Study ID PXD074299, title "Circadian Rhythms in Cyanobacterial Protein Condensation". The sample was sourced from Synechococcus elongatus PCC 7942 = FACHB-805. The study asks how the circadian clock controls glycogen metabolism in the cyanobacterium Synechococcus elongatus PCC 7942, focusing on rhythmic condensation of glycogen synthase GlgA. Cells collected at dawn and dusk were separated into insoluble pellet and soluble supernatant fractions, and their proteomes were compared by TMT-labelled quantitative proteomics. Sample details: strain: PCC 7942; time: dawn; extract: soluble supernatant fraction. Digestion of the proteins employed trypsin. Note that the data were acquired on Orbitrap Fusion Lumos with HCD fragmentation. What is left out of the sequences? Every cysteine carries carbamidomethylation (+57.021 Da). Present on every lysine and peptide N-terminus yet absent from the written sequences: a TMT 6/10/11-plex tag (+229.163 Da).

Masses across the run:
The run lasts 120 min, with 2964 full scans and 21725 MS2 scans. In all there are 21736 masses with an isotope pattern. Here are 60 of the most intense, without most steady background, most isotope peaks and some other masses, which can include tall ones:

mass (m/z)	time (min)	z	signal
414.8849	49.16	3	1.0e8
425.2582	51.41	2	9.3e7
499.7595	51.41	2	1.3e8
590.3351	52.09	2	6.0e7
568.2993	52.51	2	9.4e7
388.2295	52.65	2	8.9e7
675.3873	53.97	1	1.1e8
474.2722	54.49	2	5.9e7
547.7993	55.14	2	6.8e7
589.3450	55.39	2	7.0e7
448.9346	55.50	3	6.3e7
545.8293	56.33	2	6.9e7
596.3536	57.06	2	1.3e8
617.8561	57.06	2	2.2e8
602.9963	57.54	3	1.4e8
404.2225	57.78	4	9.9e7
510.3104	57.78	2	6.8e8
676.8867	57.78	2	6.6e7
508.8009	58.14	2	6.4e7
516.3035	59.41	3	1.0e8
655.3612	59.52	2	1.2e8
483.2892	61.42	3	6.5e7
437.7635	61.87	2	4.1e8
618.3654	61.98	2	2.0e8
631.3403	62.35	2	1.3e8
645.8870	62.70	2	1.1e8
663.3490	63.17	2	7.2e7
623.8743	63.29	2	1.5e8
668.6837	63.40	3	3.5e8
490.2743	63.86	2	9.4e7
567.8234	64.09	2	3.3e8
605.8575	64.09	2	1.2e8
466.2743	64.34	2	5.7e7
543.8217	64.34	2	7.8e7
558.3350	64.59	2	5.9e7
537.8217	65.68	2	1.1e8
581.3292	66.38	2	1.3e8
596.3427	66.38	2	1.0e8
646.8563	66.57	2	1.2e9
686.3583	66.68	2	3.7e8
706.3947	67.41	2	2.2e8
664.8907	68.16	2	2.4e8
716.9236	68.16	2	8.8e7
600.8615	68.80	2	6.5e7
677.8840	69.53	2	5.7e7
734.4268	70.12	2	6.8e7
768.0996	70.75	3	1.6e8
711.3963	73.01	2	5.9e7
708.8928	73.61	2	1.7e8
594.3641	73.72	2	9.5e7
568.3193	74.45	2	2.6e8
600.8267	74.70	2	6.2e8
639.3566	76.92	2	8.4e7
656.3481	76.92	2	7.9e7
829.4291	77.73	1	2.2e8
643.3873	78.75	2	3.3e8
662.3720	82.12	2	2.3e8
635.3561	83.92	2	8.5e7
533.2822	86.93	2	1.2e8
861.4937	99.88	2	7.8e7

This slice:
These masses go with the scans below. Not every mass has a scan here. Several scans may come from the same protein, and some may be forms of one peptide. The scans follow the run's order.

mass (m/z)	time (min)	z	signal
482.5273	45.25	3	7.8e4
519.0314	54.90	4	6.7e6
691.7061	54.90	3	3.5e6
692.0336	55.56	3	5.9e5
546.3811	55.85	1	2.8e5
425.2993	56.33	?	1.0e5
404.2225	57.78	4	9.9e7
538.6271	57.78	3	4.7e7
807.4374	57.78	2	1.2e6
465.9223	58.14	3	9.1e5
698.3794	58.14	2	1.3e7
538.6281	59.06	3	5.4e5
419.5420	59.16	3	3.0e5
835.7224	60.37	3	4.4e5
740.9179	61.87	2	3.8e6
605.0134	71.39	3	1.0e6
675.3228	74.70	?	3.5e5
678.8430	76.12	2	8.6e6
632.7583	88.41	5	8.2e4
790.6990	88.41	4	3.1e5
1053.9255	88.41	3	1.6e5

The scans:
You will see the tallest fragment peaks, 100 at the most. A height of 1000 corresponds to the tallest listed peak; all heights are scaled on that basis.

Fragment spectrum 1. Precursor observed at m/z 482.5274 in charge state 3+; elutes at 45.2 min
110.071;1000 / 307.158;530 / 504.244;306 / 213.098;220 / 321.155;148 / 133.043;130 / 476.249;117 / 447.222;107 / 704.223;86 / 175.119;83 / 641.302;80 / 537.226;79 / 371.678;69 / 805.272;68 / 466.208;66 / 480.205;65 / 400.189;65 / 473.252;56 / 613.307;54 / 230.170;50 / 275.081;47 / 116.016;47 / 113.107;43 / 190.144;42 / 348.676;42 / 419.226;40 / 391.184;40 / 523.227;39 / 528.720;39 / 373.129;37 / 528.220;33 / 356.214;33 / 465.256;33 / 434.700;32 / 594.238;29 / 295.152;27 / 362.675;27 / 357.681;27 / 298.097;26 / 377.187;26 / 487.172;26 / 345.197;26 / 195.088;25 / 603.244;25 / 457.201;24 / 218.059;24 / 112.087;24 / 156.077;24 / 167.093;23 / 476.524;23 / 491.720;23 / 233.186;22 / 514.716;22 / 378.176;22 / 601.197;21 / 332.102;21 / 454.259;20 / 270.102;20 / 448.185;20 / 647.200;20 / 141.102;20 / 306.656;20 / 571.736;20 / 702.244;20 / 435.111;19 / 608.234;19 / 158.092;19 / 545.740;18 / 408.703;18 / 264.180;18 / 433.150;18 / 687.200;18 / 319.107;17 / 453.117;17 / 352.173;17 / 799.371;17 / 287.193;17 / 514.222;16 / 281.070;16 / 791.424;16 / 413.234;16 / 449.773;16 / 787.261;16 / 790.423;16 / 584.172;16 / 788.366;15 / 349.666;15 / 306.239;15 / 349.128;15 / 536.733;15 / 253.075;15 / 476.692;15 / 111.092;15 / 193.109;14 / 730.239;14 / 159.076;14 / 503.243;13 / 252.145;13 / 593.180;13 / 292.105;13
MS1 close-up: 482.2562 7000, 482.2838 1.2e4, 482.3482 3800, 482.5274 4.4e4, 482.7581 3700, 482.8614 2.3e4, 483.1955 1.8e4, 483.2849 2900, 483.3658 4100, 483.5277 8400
Peptide: GCGHTGCNCHG (prob. 0.95)
From: Metallothionein (smtA, P30331)
Matched peaks: 213.098 (y2); 373.129 (y3); 487.172 (y4); 647.200 (y5); 704.223 (y6); 805.272 (y7); 287.193 (b1); 447.222 (b2); 504.244 (b3); 641.302 (b4); 321.155 (b4^2); 371.678 (b5^2); 799.371 (b6); 400.189 (b6^2); 480.205 (b7^2); 537.226 (b8^2); 195.088 (y2-H2O); 687.200 (y6-NH3); 787.261 (y7-H2O); 362.675 (b5-H2O^2); 391.184 (b6-H2O^2); 528.220 (b8-H2O^2); 608.234 (b9-H2O^2); 419.226 (a2); 476.249 (a3); 613.307 (a4); 476.524 (precursor-H2O^3); 159.076 (internal TG); 218.059 (internal CG); 270.102 (internal CH-CO); 275.081 (internal CN); 298.097 (internal CH); 319.107 (internal TGC); 332.102 (internal GCN); 433.150 (internal TGCN); 435.111 (internal CNC); 110.071 (imm(H)); 133.043 (imm(C(cam))); 230.170 (whole tag); 528.720 (b8-H2O^2+i)

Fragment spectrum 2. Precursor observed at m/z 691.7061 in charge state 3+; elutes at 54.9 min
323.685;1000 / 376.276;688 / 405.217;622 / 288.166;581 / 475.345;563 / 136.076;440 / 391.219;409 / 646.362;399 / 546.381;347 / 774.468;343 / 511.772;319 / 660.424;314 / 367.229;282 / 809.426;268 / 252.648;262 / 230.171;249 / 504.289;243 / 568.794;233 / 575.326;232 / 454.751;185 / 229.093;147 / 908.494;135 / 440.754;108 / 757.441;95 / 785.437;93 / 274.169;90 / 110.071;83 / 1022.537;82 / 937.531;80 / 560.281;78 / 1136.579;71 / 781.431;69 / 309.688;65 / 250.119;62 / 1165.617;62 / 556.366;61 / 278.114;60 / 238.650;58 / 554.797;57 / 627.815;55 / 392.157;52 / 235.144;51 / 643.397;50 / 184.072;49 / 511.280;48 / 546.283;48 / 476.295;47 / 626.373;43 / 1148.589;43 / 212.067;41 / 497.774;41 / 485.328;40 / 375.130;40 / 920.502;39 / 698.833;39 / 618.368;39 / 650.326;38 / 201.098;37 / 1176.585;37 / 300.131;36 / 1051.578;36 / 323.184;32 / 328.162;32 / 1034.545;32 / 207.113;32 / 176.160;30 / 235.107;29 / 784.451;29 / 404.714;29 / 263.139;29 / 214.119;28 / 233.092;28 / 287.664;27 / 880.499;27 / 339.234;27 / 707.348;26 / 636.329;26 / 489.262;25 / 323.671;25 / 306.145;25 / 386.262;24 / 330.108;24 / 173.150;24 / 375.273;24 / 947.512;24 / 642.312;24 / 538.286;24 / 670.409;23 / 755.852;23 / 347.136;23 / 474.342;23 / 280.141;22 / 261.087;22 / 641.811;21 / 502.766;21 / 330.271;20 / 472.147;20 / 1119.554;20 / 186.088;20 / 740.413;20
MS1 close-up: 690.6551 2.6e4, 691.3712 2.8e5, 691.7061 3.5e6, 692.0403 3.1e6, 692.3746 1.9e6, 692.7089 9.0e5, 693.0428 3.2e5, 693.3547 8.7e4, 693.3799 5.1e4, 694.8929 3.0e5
Peptide: HHAAYVNNYNNAVK (prob. 0.99)
From: Superoxide dismutase [Fe] (sodB, P18655)
Matched peaks: 376.276 (y1); 475.345 (y2); 546.381 (y3); 660.424 (y4); 774.468 (y5); 937.531 (y6); 1051.578 (y7); 1165.617 (y8); 367.229 (b1); 504.289 (b2); 252.648 (b2^2); 575.326 (b3); 288.166 (b3^2); 646.362 (b4); 323.685 (b4^2); 809.426 (b5); 405.217 (b5^2); 908.494 (b6); 454.751 (b6^2); 1022.537 (b7); 511.772 (b7^2); 1136.579 (b8); 568.794 (b8^2); 650.326 (b9^2); 707.348 (b10^2); 643.397 (y4-NH3); 757.441 (y5-NH3); 920.502 (y6-NH3); 1034.545 (y7-NH3); 1148.589 (y8-NH3); 502.766 (b7-H2O^2); 1119.554 (b8-NH3); 560.281 (b8-NH3^2); 641.811 (b9-NH3^2); 698.833 (b10-NH3^2); 755.852 (b11-NH3^2); 339.234 (a1); 476.295 (a2); 618.368 (a4); 781.431 (a5); 880.499 (a6); 186.088 (internal NA); 201.098 (internal NN-CO); 207.113 (internal AY-CO); 214.119 (internal VN); 229.093 (internal NN); 235.107 (internal AY); 235.144 (internal YV-CO); 250.119 (internal NY-CO); 263.139 (internal YV); 278.114 (internal NY); 280.141 (internal HAA); 300.131 (internal NNA); 306.145 (internal AAY); 328.162 (internal VNN); 392.157 (internal NNY); 110.071 (imm(H)); 136.076 (imm(Y)); 230.171 (whole tag); 642.312 (b9-NH3^2+i)

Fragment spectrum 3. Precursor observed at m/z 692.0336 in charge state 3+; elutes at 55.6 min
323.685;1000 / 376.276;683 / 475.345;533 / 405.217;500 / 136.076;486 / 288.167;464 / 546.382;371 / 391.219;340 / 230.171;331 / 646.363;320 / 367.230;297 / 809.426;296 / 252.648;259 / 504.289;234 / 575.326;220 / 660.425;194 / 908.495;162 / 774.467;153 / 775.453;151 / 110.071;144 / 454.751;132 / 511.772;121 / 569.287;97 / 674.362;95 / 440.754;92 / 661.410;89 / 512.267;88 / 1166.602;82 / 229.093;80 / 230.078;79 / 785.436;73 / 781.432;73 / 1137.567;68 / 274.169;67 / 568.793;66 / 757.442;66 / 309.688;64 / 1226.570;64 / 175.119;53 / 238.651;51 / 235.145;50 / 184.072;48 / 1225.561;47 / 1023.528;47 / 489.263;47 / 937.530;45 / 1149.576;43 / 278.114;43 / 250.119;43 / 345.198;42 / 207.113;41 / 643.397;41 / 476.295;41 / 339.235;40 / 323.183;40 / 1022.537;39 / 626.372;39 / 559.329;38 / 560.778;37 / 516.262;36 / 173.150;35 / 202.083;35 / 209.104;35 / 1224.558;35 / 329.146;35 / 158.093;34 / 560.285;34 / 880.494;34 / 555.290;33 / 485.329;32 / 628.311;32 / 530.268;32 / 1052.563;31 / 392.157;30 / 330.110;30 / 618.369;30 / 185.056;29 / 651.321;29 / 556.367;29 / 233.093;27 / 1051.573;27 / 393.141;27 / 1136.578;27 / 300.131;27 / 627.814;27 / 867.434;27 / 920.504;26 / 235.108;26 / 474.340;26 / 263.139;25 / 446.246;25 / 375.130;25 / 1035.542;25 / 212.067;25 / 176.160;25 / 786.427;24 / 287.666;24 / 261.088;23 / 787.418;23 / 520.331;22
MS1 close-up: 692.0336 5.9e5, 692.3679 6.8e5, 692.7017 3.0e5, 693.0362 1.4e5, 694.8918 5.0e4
Relative to scan 2, the neutral mass is about 0.98 Da heavier. Shared peaks include that scan's b7, b7^2, y1, y2, y3, y4, y5 and y6. Shifted by that mass, divided by the ion's charge: that scan's b8 to 1137.567, b8^2 to 569.287, y7 to 1052.563, y8 to 1166.602.
Peptide: HHAAYVNN[Deamidated]YNNAVK (prob. 0.70) / HHAAYVN[Deamidated]NYNNAVK (prob. 0.25)
From: Superoxide dismutase [Fe] (sodB, P18655)
Matched peaks for the leading candidate: 376.276 (y1); 475.345 (y2); 546.382 (y3); 660.425 (y4); 774.467 (y5); 937.530 (y6); 1052.563 (y7); 1166.602 (y8); 367.230 (b1); 504.289 (b2); 252.648 (b2^2); 575.326 (b3); 288.167 (b3^2); 646.363 (b4); 323.685 (b4^2); 809.426 (b5); 405.217 (b5^2); 908.495 (b6); 454.751 (b6^2); 1022.537 (b7); 511.772 (b7^2); 1137.567 (b8); 569.287 (b8^2); 643.397 (y4-NH3); 757.442 (y5-NH3); 920.504 (y6-NH3); 1035.542 (y7-NH3); 1149.576 (y8-NH3); 560.285 (b8-H2O^2); 560.778 (b8-NH3^2); 339.235 (a1); 476.295 (a2); 618.369 (a4); 781.432 (a5); 880.494 (a6); 202.083 (internal NN[Deamidated]-CO); 207.113 (internal AY-CO); 209.104 (internal HA); 229.093 (internal NN); 230.078 (internal NN[Deamidated]); 235.108 (internal AY); 235.145 (internal YV-CO); 250.119 (internal YN-CO); 263.139 (internal YV); 278.114 (internal YN); 300.131 (internal NNA); 329.146 (internal VNN[Deamidated]); 392.157 (internal YNN); 393.141 (internal NN[Deamidated]Y); 110.071 (imm(H)); 136.076 (imm(Y)); 230.171 (whole tag); 512.267 (b7^2+i); 1023.528 (b7+i)

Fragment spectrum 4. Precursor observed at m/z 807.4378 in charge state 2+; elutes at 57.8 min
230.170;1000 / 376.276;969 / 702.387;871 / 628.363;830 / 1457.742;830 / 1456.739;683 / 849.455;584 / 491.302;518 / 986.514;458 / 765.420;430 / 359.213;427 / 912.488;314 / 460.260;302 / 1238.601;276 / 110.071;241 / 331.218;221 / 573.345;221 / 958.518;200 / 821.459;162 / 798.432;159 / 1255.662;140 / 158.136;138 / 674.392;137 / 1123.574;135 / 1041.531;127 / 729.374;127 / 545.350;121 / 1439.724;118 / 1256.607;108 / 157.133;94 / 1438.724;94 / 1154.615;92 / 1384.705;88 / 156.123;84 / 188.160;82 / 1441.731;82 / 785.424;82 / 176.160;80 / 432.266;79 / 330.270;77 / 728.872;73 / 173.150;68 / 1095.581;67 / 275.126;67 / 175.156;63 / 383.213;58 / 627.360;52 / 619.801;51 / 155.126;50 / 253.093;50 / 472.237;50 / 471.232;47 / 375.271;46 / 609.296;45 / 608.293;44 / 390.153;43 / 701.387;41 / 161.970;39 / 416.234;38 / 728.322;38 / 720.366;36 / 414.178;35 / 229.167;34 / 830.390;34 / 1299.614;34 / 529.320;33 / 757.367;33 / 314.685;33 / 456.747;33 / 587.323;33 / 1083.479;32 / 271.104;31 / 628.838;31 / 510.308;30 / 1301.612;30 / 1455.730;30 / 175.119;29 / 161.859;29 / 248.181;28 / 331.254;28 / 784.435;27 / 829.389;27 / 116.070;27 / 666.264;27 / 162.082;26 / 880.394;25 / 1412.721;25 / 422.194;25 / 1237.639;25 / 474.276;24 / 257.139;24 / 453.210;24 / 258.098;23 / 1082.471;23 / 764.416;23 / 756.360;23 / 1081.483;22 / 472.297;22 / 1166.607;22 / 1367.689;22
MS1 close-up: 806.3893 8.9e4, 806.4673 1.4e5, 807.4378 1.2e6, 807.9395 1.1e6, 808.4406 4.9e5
Peptide: ETLEFHHDK (prob. 0.99)
From: Superoxide dismutase [Fe] (sodB, P18655)
Matched peaks: 376.276 (y1); 491.302 (y2); 628.363 (y3); 765.420 (y4); 383.213 (y4^2); 912.488 (y5); 456.747 (y5^2); 1041.531 (y6); 1154.615 (y7); 1255.662 (y8); 359.213 (b1); 460.260 (b2); 573.345 (b3); 702.387 (b4); 849.455 (b5); 986.514 (b6); 1123.574 (b7); 1238.601 (b8); 619.801 (b8^2); 474.276 (y2-NH3); 331.218 (a1); 432.266 (a2); 545.350 (a3); 674.392 (a4); 821.459 (a5); 958.518 (a6); 1095.581 (a7); 798.432 (precursor-H2O^2); 253.093 (internal HD); 275.126 (internal HH); 390.153 (internal HHD); 414.178 (internal EFH); 422.194 (internal FHH); 110.071 (imm(H)); 230.170 (whole tag)

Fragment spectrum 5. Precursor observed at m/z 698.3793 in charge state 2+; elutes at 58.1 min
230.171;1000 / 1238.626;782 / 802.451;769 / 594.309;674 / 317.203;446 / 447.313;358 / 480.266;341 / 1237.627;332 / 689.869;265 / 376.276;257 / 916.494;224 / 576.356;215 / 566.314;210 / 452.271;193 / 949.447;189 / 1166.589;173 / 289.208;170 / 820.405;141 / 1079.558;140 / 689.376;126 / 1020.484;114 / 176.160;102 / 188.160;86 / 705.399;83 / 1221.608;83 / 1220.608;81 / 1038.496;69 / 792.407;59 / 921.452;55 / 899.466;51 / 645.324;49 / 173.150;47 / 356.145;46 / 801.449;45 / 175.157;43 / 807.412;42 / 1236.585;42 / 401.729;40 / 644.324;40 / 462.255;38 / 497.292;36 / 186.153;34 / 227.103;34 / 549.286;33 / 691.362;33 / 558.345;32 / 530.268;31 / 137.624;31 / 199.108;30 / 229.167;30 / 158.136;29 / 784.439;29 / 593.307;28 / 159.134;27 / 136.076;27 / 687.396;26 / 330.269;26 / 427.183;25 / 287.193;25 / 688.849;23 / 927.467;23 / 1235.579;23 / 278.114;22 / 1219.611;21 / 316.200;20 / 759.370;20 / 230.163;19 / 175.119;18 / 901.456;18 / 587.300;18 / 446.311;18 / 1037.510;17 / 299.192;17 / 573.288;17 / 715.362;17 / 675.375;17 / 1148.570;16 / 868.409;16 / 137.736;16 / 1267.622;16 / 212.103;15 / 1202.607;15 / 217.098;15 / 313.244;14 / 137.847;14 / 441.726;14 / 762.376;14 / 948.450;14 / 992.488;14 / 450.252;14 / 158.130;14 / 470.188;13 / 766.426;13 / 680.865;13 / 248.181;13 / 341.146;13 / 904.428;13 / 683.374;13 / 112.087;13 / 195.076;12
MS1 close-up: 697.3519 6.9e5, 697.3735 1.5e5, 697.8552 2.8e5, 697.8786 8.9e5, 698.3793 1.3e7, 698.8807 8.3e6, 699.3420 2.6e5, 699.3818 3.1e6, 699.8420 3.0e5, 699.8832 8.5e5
Peptide: SYNPEEAK (prob. 0.99)
From: Zn-dependent hydrolase (Synpcc7942_0399, Q31R88)
Matched peaks: 376.276 (y1); 447.313 (y2); 576.356 (y3); 705.399 (y4); 802.451 (y5); 401.729 (y5^2); 916.494 (y6); 1079.558 (y7); 317.203 (b1); 480.266 (b2); 594.309 (b3); 691.362 (b4); 820.405 (b5); 949.447 (b6); 1020.484 (b7); 558.345 (y3-H2O); 687.396 (y4-H2O); 784.439 (y5-H2O); 899.466 (y6-NH3); 462.255 (b2-H2O); 289.208 (a1); 452.271 (a2); 566.314 (a3); 792.407 (a5); 921.452 (a6); 992.488 (a7); 689.376 (precursor-H2O^2); 689.869 (precursor-NH3^2); 199.108 (internal PE-CO); 212.103 (internal NP); 227.103 (internal PE); 278.114 (internal YN); 341.146 (internal NPE); 356.145 (internal PEE); 427.183 (internal PEEA); 470.188 (internal NPEE); 136.076 (imm(Y)); 230.171 (whole tag)
Looks chimeric with: NQDGAVSFGNR, 2+, precursor 697.35. Ions: 175.119 (y1); 587.300 (b3); 644.324 (b4); 715.362 (b5); 807.412 (y8); 901.456 (b7)

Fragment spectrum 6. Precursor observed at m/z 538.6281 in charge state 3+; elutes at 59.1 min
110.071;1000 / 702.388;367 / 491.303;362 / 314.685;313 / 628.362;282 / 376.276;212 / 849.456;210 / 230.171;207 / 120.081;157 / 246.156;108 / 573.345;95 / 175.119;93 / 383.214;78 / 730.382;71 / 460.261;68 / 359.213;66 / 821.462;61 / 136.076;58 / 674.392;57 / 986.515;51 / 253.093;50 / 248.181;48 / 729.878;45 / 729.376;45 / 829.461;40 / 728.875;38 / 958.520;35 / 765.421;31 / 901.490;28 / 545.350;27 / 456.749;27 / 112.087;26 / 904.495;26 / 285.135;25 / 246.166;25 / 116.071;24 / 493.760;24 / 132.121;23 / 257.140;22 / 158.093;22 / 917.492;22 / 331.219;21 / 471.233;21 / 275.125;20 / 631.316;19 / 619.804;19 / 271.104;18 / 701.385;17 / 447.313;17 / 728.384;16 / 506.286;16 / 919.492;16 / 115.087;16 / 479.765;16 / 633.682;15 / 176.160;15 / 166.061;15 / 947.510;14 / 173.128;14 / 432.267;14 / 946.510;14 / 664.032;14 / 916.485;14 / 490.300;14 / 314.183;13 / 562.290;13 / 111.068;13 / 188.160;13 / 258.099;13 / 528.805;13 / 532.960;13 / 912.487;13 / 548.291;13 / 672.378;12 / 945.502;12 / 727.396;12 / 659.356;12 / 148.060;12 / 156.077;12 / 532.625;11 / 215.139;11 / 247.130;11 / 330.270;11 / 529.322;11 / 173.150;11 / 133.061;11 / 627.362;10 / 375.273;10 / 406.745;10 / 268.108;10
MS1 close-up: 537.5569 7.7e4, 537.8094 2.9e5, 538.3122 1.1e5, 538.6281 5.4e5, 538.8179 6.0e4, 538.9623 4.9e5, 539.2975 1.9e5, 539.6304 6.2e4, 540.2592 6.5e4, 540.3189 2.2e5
The same neutral mass as scan 4, at another charge. The peaks in common include scan 4's b8^2, y1, y2, y3, y4, y4^2, y5 and y5^2.
Peptide: ETLEFHHDK (prob. 0.99)
From: Superoxide dismutase [Fe] (sodB, P18655)
Matched peaks: 376.276 (y1); 491.303 (y2); 246.156 (y2^2); 628.362 (y3); 314.685 (y3^2); 765.421 (y4); 383.214 (y4^2); 912.487 (y5); 456.749 (y5^2); 359.213 (b1); 460.261 (b2); 573.345 (b3); 702.388 (b4); 849.456 (b5); 986.515 (b6); 493.760 (b6^2); 562.290 (b7^2); 619.804 (b8^2); 331.219 (a1); 432.267 (a2); 545.350 (a3); 674.392 (a4); 821.462 (a5); 958.520 (a6); 532.625 (precursor-H2O^3); 215.139 (internal TL); 247.130 (internal HH-CO); 253.093 (internal HD); 257.140 (internal FH-CO); 275.125 (internal HH); 285.135 (internal FH); 110.071 (imm(H)); 120.081 (imm(F)); 230.171 (whole tag); 532.960 (precursor-H2O^3+i)

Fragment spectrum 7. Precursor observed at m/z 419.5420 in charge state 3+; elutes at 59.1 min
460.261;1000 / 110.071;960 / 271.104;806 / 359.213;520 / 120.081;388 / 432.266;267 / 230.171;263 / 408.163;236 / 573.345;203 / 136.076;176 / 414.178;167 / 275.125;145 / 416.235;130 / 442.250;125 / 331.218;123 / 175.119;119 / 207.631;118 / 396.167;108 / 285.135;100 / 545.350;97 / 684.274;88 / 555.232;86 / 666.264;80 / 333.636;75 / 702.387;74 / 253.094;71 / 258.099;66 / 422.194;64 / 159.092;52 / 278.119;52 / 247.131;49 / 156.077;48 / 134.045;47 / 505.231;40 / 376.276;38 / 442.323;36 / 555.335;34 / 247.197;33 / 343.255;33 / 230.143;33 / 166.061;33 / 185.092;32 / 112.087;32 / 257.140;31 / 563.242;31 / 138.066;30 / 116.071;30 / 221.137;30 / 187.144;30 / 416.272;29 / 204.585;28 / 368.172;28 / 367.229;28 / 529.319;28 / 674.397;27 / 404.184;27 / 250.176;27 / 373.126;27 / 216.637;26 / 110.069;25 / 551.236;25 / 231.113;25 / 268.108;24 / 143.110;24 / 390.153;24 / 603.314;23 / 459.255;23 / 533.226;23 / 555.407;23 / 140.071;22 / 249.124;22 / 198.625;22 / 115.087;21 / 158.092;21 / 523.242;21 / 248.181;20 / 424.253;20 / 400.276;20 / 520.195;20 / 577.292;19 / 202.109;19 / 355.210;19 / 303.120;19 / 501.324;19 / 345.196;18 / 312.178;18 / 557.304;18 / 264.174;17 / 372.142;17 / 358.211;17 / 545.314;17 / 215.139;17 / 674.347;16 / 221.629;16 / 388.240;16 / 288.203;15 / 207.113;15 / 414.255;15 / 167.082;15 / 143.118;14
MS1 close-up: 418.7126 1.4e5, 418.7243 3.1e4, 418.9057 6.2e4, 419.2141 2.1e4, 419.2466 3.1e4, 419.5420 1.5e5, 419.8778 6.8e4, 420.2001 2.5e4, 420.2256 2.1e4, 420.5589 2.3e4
Relative to scan 4, the neutral mass is about 357.26 Da lighter. The peaks in common include that scan's b1, b2, b3 and b4. Shifted by that mass, divided by the ion's charge: that scan's y2 to 134.045 (y1 here), y3 to 271.104 (y2 here), y4 to 408.163 (y3 here), y4^2 to 204.585 (y3^2 here), y5 to 555.232 (y4 here).
Peptide: ETLEFHHD (prob. 0.99)
From: Superoxide dismutase [Fe] (sodB, P18655)
Matched peaks: 134.045 (y1); 271.104 (y2); 408.163 (y3); 204.585 (y3^2); 555.232 (y4); 278.119 (y4^2); 684.274 (y5); 359.213 (b1); 460.261 (b2); 573.345 (b3); 702.387 (b4); 253.094 (y2-H2O); 390.153 (y3-H2O); 666.264 (y5-H2O); 333.636 (y5-H2O^2); 442.250 (b2-H2O); 555.335 (b3-H2O); 331.218 (a1); 432.266 (a2); 545.350 (a3); 674.397 (a4); 187.144 (internal TL-CO); 215.139 (internal TL); 247.131 (internal HH-CO); 257.140 (internal FH-CO); 275.125 (internal HH); 285.135 (internal FH); 396.167 (internal EFH-H2O); 414.178 (internal EFH); 422.194 (internal FHH); 551.236 (internal EFHH); 110.071 (imm(H)); 120.081 (imm(F)); 230.171 (whole tag)

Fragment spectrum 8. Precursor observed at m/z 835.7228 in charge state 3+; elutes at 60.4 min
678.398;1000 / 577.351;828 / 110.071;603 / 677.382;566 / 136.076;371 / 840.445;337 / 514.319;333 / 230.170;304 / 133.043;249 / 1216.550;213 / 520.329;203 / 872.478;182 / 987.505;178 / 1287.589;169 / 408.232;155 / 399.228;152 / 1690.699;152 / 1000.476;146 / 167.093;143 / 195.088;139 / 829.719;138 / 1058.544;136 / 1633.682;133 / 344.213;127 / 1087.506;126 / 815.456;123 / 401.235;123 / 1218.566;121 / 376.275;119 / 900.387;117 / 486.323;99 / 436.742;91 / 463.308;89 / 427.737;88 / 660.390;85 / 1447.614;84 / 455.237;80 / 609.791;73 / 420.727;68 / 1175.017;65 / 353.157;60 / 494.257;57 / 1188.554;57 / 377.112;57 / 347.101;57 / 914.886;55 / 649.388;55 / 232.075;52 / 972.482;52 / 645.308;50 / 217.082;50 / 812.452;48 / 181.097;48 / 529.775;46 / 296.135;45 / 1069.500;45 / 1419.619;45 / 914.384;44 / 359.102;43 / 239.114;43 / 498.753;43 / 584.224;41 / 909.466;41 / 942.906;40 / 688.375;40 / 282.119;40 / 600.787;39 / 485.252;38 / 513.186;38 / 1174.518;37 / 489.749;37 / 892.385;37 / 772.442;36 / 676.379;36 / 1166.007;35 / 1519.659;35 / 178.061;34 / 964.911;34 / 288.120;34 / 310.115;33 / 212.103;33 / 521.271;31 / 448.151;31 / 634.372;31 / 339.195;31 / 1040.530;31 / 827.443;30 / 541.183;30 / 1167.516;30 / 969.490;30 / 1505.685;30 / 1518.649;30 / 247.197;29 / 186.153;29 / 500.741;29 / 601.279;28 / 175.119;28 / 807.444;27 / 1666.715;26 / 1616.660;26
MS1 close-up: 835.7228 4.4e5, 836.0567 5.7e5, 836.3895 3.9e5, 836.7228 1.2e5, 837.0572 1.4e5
Peptide: NGLYYCSEACADGHTGGSK (prob. 0.99)
From: Metallothionein (smtA, P30331)
Matched peaks: 376.275 (y1); 463.308 (y2); 520.329 (y3); 577.351 (y4); 678.398 (y5); 815.456 (y6); 408.232 (y6^2); 872.478 (y7); 436.742 (y7^2); 987.505 (y8); 494.257 (y8^2); 1058.544 (y9); 529.775 (y9^2); 1218.566 (y10); 609.791 (y10^2); 645.308 (y11^2); 1505.685 (y13); 914.886 (y15^2); 344.213 (b1); 401.235 (b2); 514.319 (b3); 677.382 (b4); 840.445 (b5); 1000.476 (b6); 1087.506 (b7); 1216.550 (b8); 1287.589 (b9); 1447.614 (b10); 1518.649 (b11); 1633.682 (b12); 1690.699 (b13); 914.384 (b14^2); 964.911 (b15^2); 660.390 (y5-H2O); 399.228 (y6-H2O^2); 427.737 (y7-H2O^2); 969.490 (y8-H2O); 485.252 (y8-H2O^2); 1040.530 (y9-H2O); 600.787 (y10-H2O^2); 601.279 (y10-NH3^2); 1069.500 (b7-H2O); 1616.660 (b12-NH3); 486.323 (a3); 649.388 (a4); 812.452 (a5); 972.482 (a6); 1188.554 (a8); 1419.619 (a10); 829.719 (precursor-H2O^3); 167.093 (internal GH-CO); 195.088 (internal GH); 217.082 (internal SE); 232.075 (internal AC); 239.114 (internal HT); 288.120 (internal SEA); 296.135 (internal GHT); 310.115 (internal DGH); 347.101 (internal CAD); 353.157 (internal GHTG); 359.102 (internal CSE-H2O); 377.112 (internal CSE); 448.151 (internal CSEA); 110.071 (imm(H)); 133.043 (imm(C(cam))); 136.076 (imm(Y)); 230.170 (whole tag); 1519.659 (b11+i)

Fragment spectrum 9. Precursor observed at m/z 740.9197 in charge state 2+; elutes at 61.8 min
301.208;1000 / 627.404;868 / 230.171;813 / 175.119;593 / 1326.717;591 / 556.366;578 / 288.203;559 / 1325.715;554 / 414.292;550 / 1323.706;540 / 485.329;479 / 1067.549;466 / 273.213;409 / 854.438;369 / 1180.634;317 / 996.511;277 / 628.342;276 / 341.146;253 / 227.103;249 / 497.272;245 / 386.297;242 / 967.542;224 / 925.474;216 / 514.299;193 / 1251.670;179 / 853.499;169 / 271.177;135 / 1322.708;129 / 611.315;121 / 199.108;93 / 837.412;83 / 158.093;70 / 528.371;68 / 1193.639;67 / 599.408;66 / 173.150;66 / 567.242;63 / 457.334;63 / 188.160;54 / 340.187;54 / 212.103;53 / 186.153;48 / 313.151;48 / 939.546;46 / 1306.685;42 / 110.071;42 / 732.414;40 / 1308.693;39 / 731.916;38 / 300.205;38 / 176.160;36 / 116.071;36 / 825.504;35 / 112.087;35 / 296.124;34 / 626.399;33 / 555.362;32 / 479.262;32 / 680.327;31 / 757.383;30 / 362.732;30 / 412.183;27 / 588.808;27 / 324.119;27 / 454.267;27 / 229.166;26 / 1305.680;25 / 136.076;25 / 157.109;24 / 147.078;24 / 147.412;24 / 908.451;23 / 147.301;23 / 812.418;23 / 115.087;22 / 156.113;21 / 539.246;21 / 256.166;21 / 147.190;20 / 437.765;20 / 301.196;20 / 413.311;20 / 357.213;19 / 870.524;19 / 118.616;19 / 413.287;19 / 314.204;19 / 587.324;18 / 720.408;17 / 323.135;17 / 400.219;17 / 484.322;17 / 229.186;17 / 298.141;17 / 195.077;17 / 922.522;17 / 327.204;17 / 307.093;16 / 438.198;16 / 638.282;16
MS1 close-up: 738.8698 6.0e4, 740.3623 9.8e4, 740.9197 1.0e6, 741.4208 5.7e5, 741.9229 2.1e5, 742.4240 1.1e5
Peptide: AIAAAPENPELR (prob. 0.99)
From: TPR repeat (Synpcc7942_0561, Q31QS6)
Matched peaks: 175.119 (y1); 288.203 (y2); 514.299 (y4); 628.342 (y5); 757.383 (y6); 854.438 (y7); 925.474 (y8); 996.511 (y9); 1067.549 (y10); 1180.634 (y11); 301.208 (b1); 414.292 (b2); 485.329 (b3); 556.366 (b4); 627.404 (b5); 853.499 (b7); 967.542 (b8); 1193.639 (b10); 157.109 (y1-H2O); 158.093 (y1-NH3); 271.177 (y2-NH3); 400.219 (y3-NH3); 497.272 (y4-NH3); 611.315 (y5-NH3); 837.412 (y7-NH3); 908.451 (y8-NH3); 273.213 (a1); 386.297 (a2); 457.334 (a3); 528.371 (a4); 599.408 (a5); 825.504 (a7); 939.546 (a8); 731.916 (precursor-H2O^2); 732.414 (precursor-NH3^2); 199.108 (internal PE-CO); 212.103 (internal NP); 227.103 (internal PE); 256.166 (internal IAA); 298.141 (internal APE); 323.135 (internal PEN-H2O); 327.204 (internal IAAA); 340.187 (internal PEL); 341.146 (internal PEN); 412.183 (internal APEN); 438.198 (internal PENP); 567.242 (internal PENPE); 680.327 (internal PENPEL); 112.087 (imm(R-NH3)); 230.171 (whole tag)

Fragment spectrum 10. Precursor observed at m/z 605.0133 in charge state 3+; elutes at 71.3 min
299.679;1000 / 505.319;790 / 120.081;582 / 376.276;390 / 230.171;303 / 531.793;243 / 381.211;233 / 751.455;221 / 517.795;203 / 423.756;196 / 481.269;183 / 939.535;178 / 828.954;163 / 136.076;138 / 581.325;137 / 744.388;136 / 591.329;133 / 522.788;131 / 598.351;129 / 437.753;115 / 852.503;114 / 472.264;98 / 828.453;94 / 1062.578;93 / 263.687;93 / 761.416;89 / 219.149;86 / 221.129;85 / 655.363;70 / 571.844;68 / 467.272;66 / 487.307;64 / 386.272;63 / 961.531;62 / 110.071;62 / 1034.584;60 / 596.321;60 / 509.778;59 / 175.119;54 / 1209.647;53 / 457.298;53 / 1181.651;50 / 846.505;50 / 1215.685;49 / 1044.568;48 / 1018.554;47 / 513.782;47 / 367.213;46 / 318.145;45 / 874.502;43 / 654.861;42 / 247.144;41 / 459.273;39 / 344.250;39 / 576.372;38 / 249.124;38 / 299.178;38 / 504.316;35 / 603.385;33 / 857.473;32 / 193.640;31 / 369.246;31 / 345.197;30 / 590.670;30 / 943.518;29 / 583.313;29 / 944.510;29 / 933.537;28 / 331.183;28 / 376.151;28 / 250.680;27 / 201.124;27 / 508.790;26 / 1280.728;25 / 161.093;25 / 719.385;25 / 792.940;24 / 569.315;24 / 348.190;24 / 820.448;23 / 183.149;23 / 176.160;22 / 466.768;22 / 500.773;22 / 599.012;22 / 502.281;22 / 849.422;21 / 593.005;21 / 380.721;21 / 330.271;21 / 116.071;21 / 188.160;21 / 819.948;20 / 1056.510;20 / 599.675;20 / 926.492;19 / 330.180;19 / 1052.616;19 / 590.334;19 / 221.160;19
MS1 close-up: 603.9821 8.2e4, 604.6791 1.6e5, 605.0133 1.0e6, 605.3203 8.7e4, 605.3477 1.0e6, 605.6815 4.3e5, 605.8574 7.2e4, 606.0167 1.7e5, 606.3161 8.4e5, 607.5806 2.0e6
Peptide: RPDYISTFVEK (prob. 0.99)
From: Superoxide dismutase [Fe] (sodB, P18655)
Matched peaks: 376.276 (y1); 505.319 (y2); 751.455 (y4); 852.503 (y5); 939.535 (y6); 1052.616 (y7); 1215.685 (y8); 386.272 (b1); 193.640 (b1^2); 598.351 (b3); 299.679 (b3^2); 761.416 (b4); 381.211 (b4^2); 874.502 (b5); 437.753 (b5^2); 961.531 (b6); 481.269 (b6^2); 1062.578 (b7); 531.793 (b7^2); 1209.647 (b8); 654.861 (b9^2); 719.385 (b10^2); 487.307 (y2-H2O); 581.325 (b3-NH3); 744.388 (b4-NH3); 857.473 (b5-NH3); 943.518 (b6-H2O); 944.510 (b6-NH3); 472.264 (b6-H2O^2); 1044.568 (b7-H2O); 522.788 (b7-H2O^2); 596.321 (b8-H2O^2); 846.505 (a5); 933.537 (a6); 1034.584 (a7); 1181.651 (a8); 599.012 (precursor-H2O^3); 201.124 (internal IS); 219.149 (internal FV-CO); 221.129 (internal TF-CO); 247.144 (internal FV); 249.124 (internal TF); 330.180 (internal TFV-H2O); 348.190 (internal TFV); 376.151 (internal PDY); 120.081 (imm(F)); 136.076 (imm(Y)); 230.171 (whole tag)

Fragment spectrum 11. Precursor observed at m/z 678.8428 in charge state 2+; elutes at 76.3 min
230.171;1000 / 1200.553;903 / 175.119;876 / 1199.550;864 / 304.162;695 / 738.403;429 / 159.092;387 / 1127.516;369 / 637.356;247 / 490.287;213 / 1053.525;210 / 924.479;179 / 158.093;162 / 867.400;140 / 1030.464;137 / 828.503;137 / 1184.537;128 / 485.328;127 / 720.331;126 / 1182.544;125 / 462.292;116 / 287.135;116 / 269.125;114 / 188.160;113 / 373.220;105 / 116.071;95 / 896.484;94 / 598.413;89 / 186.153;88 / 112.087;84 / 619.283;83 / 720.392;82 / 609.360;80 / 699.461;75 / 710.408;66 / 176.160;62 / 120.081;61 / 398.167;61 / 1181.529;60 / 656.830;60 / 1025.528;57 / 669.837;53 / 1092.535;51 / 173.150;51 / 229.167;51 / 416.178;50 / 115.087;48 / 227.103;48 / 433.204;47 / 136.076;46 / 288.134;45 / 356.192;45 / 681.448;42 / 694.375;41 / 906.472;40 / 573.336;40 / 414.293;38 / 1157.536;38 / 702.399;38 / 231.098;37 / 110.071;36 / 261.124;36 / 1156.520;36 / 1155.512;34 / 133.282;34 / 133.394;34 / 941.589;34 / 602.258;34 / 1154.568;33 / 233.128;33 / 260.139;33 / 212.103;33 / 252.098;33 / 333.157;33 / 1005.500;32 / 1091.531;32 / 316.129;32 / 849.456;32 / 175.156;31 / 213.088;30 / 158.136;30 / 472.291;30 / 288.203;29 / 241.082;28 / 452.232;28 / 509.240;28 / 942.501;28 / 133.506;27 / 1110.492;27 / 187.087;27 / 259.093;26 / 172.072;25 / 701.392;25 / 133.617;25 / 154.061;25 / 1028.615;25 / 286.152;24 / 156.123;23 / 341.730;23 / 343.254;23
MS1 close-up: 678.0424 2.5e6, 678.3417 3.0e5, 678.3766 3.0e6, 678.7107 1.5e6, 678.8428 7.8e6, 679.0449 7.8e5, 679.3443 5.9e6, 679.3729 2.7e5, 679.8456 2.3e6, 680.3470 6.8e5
Peptide: PYFTWEER (prob. 0.99)
From: Uncharacterized protein (Synpcc7942_2447, Q31KE2)
Matched peaks: 175.119 (y1); 304.162 (y2); 433.204 (y3); 619.283 (y4); 720.331 (y5); 867.400 (y6); 1030.464 (y7); 490.287 (b2); 637.356 (b3); 738.403 (b4); 924.479 (b5); 1053.525 (b6); 158.093 (y1-NH3); 286.152 (y2-H2O); 287.135 (y2-NH3); 416.178 (y3-NH3); 602.258 (y4-NH3); 720.392 (b4-H2O); 906.472 (b5-H2O); 462.292 (a2); 609.360 (a3); 710.408 (a4); 896.484 (a5); 1025.528 (a6); 669.837 (precursor-H2O^2); 231.098 (internal EE-CO); 241.082 (internal EE-H2O); 259.093 (internal EE); 260.139 (internal TW-CO); 288.134 (internal TW); 316.129 (internal WE); 112.087 (imm(R-NH3)); 120.081 (imm(F)); 136.076 (imm(Y)); 159.092 (imm(W)); 230.171 (whole tag)
Looks chimeric with: LAALTEISSSEQTVPTR, 3+, precursor 678.04. Ions: 373.220 (y3); 414.293 (b2); 472.291 (y4); 485.328 (b3); 573.336 (y5); 598.413 (b4); 699.461 (b5); 701.392 (y6); 828.503 (b6); 941.589 (b7); 1028.615 (b8); 1091.531 (y10)

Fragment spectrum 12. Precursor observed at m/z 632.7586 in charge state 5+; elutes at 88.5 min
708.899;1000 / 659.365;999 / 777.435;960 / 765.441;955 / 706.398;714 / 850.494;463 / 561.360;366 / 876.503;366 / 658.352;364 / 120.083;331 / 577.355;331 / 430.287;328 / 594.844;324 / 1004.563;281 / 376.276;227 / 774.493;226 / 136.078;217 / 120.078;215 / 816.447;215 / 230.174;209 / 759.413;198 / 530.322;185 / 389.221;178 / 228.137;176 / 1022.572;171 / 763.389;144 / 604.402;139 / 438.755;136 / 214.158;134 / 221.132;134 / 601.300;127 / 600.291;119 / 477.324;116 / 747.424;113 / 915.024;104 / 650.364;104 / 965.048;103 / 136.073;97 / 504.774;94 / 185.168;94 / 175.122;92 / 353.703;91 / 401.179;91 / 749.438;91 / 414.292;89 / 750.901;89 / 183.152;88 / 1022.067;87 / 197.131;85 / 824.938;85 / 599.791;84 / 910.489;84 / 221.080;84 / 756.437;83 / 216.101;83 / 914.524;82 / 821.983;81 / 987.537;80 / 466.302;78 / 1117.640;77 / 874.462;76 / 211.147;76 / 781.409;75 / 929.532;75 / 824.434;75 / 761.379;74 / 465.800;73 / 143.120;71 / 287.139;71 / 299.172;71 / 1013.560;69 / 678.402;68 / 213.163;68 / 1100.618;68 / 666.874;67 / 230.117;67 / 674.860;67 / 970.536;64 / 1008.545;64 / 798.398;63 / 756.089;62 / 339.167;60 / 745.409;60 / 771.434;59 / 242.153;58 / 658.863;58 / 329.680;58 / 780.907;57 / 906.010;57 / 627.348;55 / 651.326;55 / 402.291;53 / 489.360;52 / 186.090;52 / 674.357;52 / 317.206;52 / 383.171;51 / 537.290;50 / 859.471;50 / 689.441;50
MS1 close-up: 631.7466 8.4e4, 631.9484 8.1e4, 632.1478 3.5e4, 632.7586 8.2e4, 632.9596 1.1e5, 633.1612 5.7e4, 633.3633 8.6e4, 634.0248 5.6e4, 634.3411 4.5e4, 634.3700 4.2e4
Peptide: SIFEAVQINTQGILVEEERPTVTK (prob. 0.99)
From: RfaE bifunctional protein, domain I (Synpcc7942_2339, Q31KQ0)
Matched peaks: 376.276 (y1); 477.324 (y2); 774.493 (y5); 465.800 (y6^2); 530.322 (y7^2); 594.844 (y8^2); 659.365 (y9^2); 708.899 (y10^2); 765.441 (y11^2); 821.983 (y12^2); 850.494 (y13^2); 914.524 (y14^2); 965.048 (y15^2); 1022.067 (y16^2); 317.206 (b1); 430.287 (b2); 577.355 (b3); 706.398 (b4); 777.435 (b5); 876.503 (b6); 1004.563 (b7); 1117.640 (b8); 650.364 (y9-H2O^2); 756.437 (y11-H2O^2); 906.010 (y14-NH3^2); 1013.560 (y16-NH3^2); 987.537 (b7-NH3); 1100.618 (b8-NH3); 402.291 (a2); 678.402 (a4); 749.438 (a5); 185.168 (internal LV-CO); 186.090 (internal QG); 213.163 (internal LV); 214.158 (internal QI-CO); 216.101 (internal NT); 228.137 (internal VQ); 230.117 (internal TQ); 242.153 (internal QI); 287.139 (internal TQG); 299.172 (internal AVQ); 401.179 (internal NTQG); 120.083 (imm(F)); 230.174 (whole tag); 466.302 (y6^2+i); 915.024 (y14^2+i); 1022.572 (y16^2+i)

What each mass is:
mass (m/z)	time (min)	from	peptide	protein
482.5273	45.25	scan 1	GCGHTGCNCHG	smtA
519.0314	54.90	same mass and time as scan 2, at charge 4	HHAAYVNNYNNAVK	sodB
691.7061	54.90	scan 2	HHAAYVNNYNNAVK	sodB
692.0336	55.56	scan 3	HHAAYVNN[Deamidated]YNNAVK (site uncertain)	sodB
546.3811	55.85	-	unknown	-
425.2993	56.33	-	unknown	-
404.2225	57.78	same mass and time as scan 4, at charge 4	ETLEFHHDK	sodB
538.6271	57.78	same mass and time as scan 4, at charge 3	ETLEFHHDK	sodB
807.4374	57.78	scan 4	ETLEFHHDK	sodB
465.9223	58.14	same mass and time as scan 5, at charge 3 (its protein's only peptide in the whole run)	SYNPEEAK	Zn-dependent hydrolase (Q31R88) (rests on one peptide)
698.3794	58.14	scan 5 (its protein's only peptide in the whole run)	SYNPEEAK	Zn-dependent hydrolase (Q31R88) (rests on one peptide)
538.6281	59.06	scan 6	ETLEFHHDK	sodB
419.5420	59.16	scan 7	ETLEFHHD	sodB
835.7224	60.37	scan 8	NGLYYCSEACADGHTGGSK	smtA
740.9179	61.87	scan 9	AIAAAPENPELR	TPR repeat (Q31QS6)
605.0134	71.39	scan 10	RPDYISTFVEK	sodB
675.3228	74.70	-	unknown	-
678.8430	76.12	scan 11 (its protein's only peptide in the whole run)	PYFTWEER	Uncharacterized protein (Q31KE2) (rests on one peptide)
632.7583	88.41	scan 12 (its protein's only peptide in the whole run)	SIFEAVQINTQGILVEEERPTVTK	RfaE bifunctional protein, domain I (Q31KQ0) (rests on one peptide)
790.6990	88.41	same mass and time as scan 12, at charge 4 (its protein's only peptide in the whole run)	SIFEAVQINTQGILVEEERPTVTK	RfaE bifunctional protein, domain I (Q31KQ0) (rests on one peptide)
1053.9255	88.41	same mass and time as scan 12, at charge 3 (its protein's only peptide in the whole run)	SIFEAVQINTQGILVEEERPTVTK	RfaE bifunctional protein, domain I (Q31KQ0) (rests on one peptide)

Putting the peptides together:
- Scans 1 and 8: 2 peptides of Metallothionein (smtA, P30331). These scans cover residues 27-56 of its 56 residues.
- Scans 2, 3, 4, 6, 7 and 10: 4 peptides of Superoxide dismutase [Fe] (sodB, P18655). These scans cover residues 22-44 and 175-185 of its 201 residues.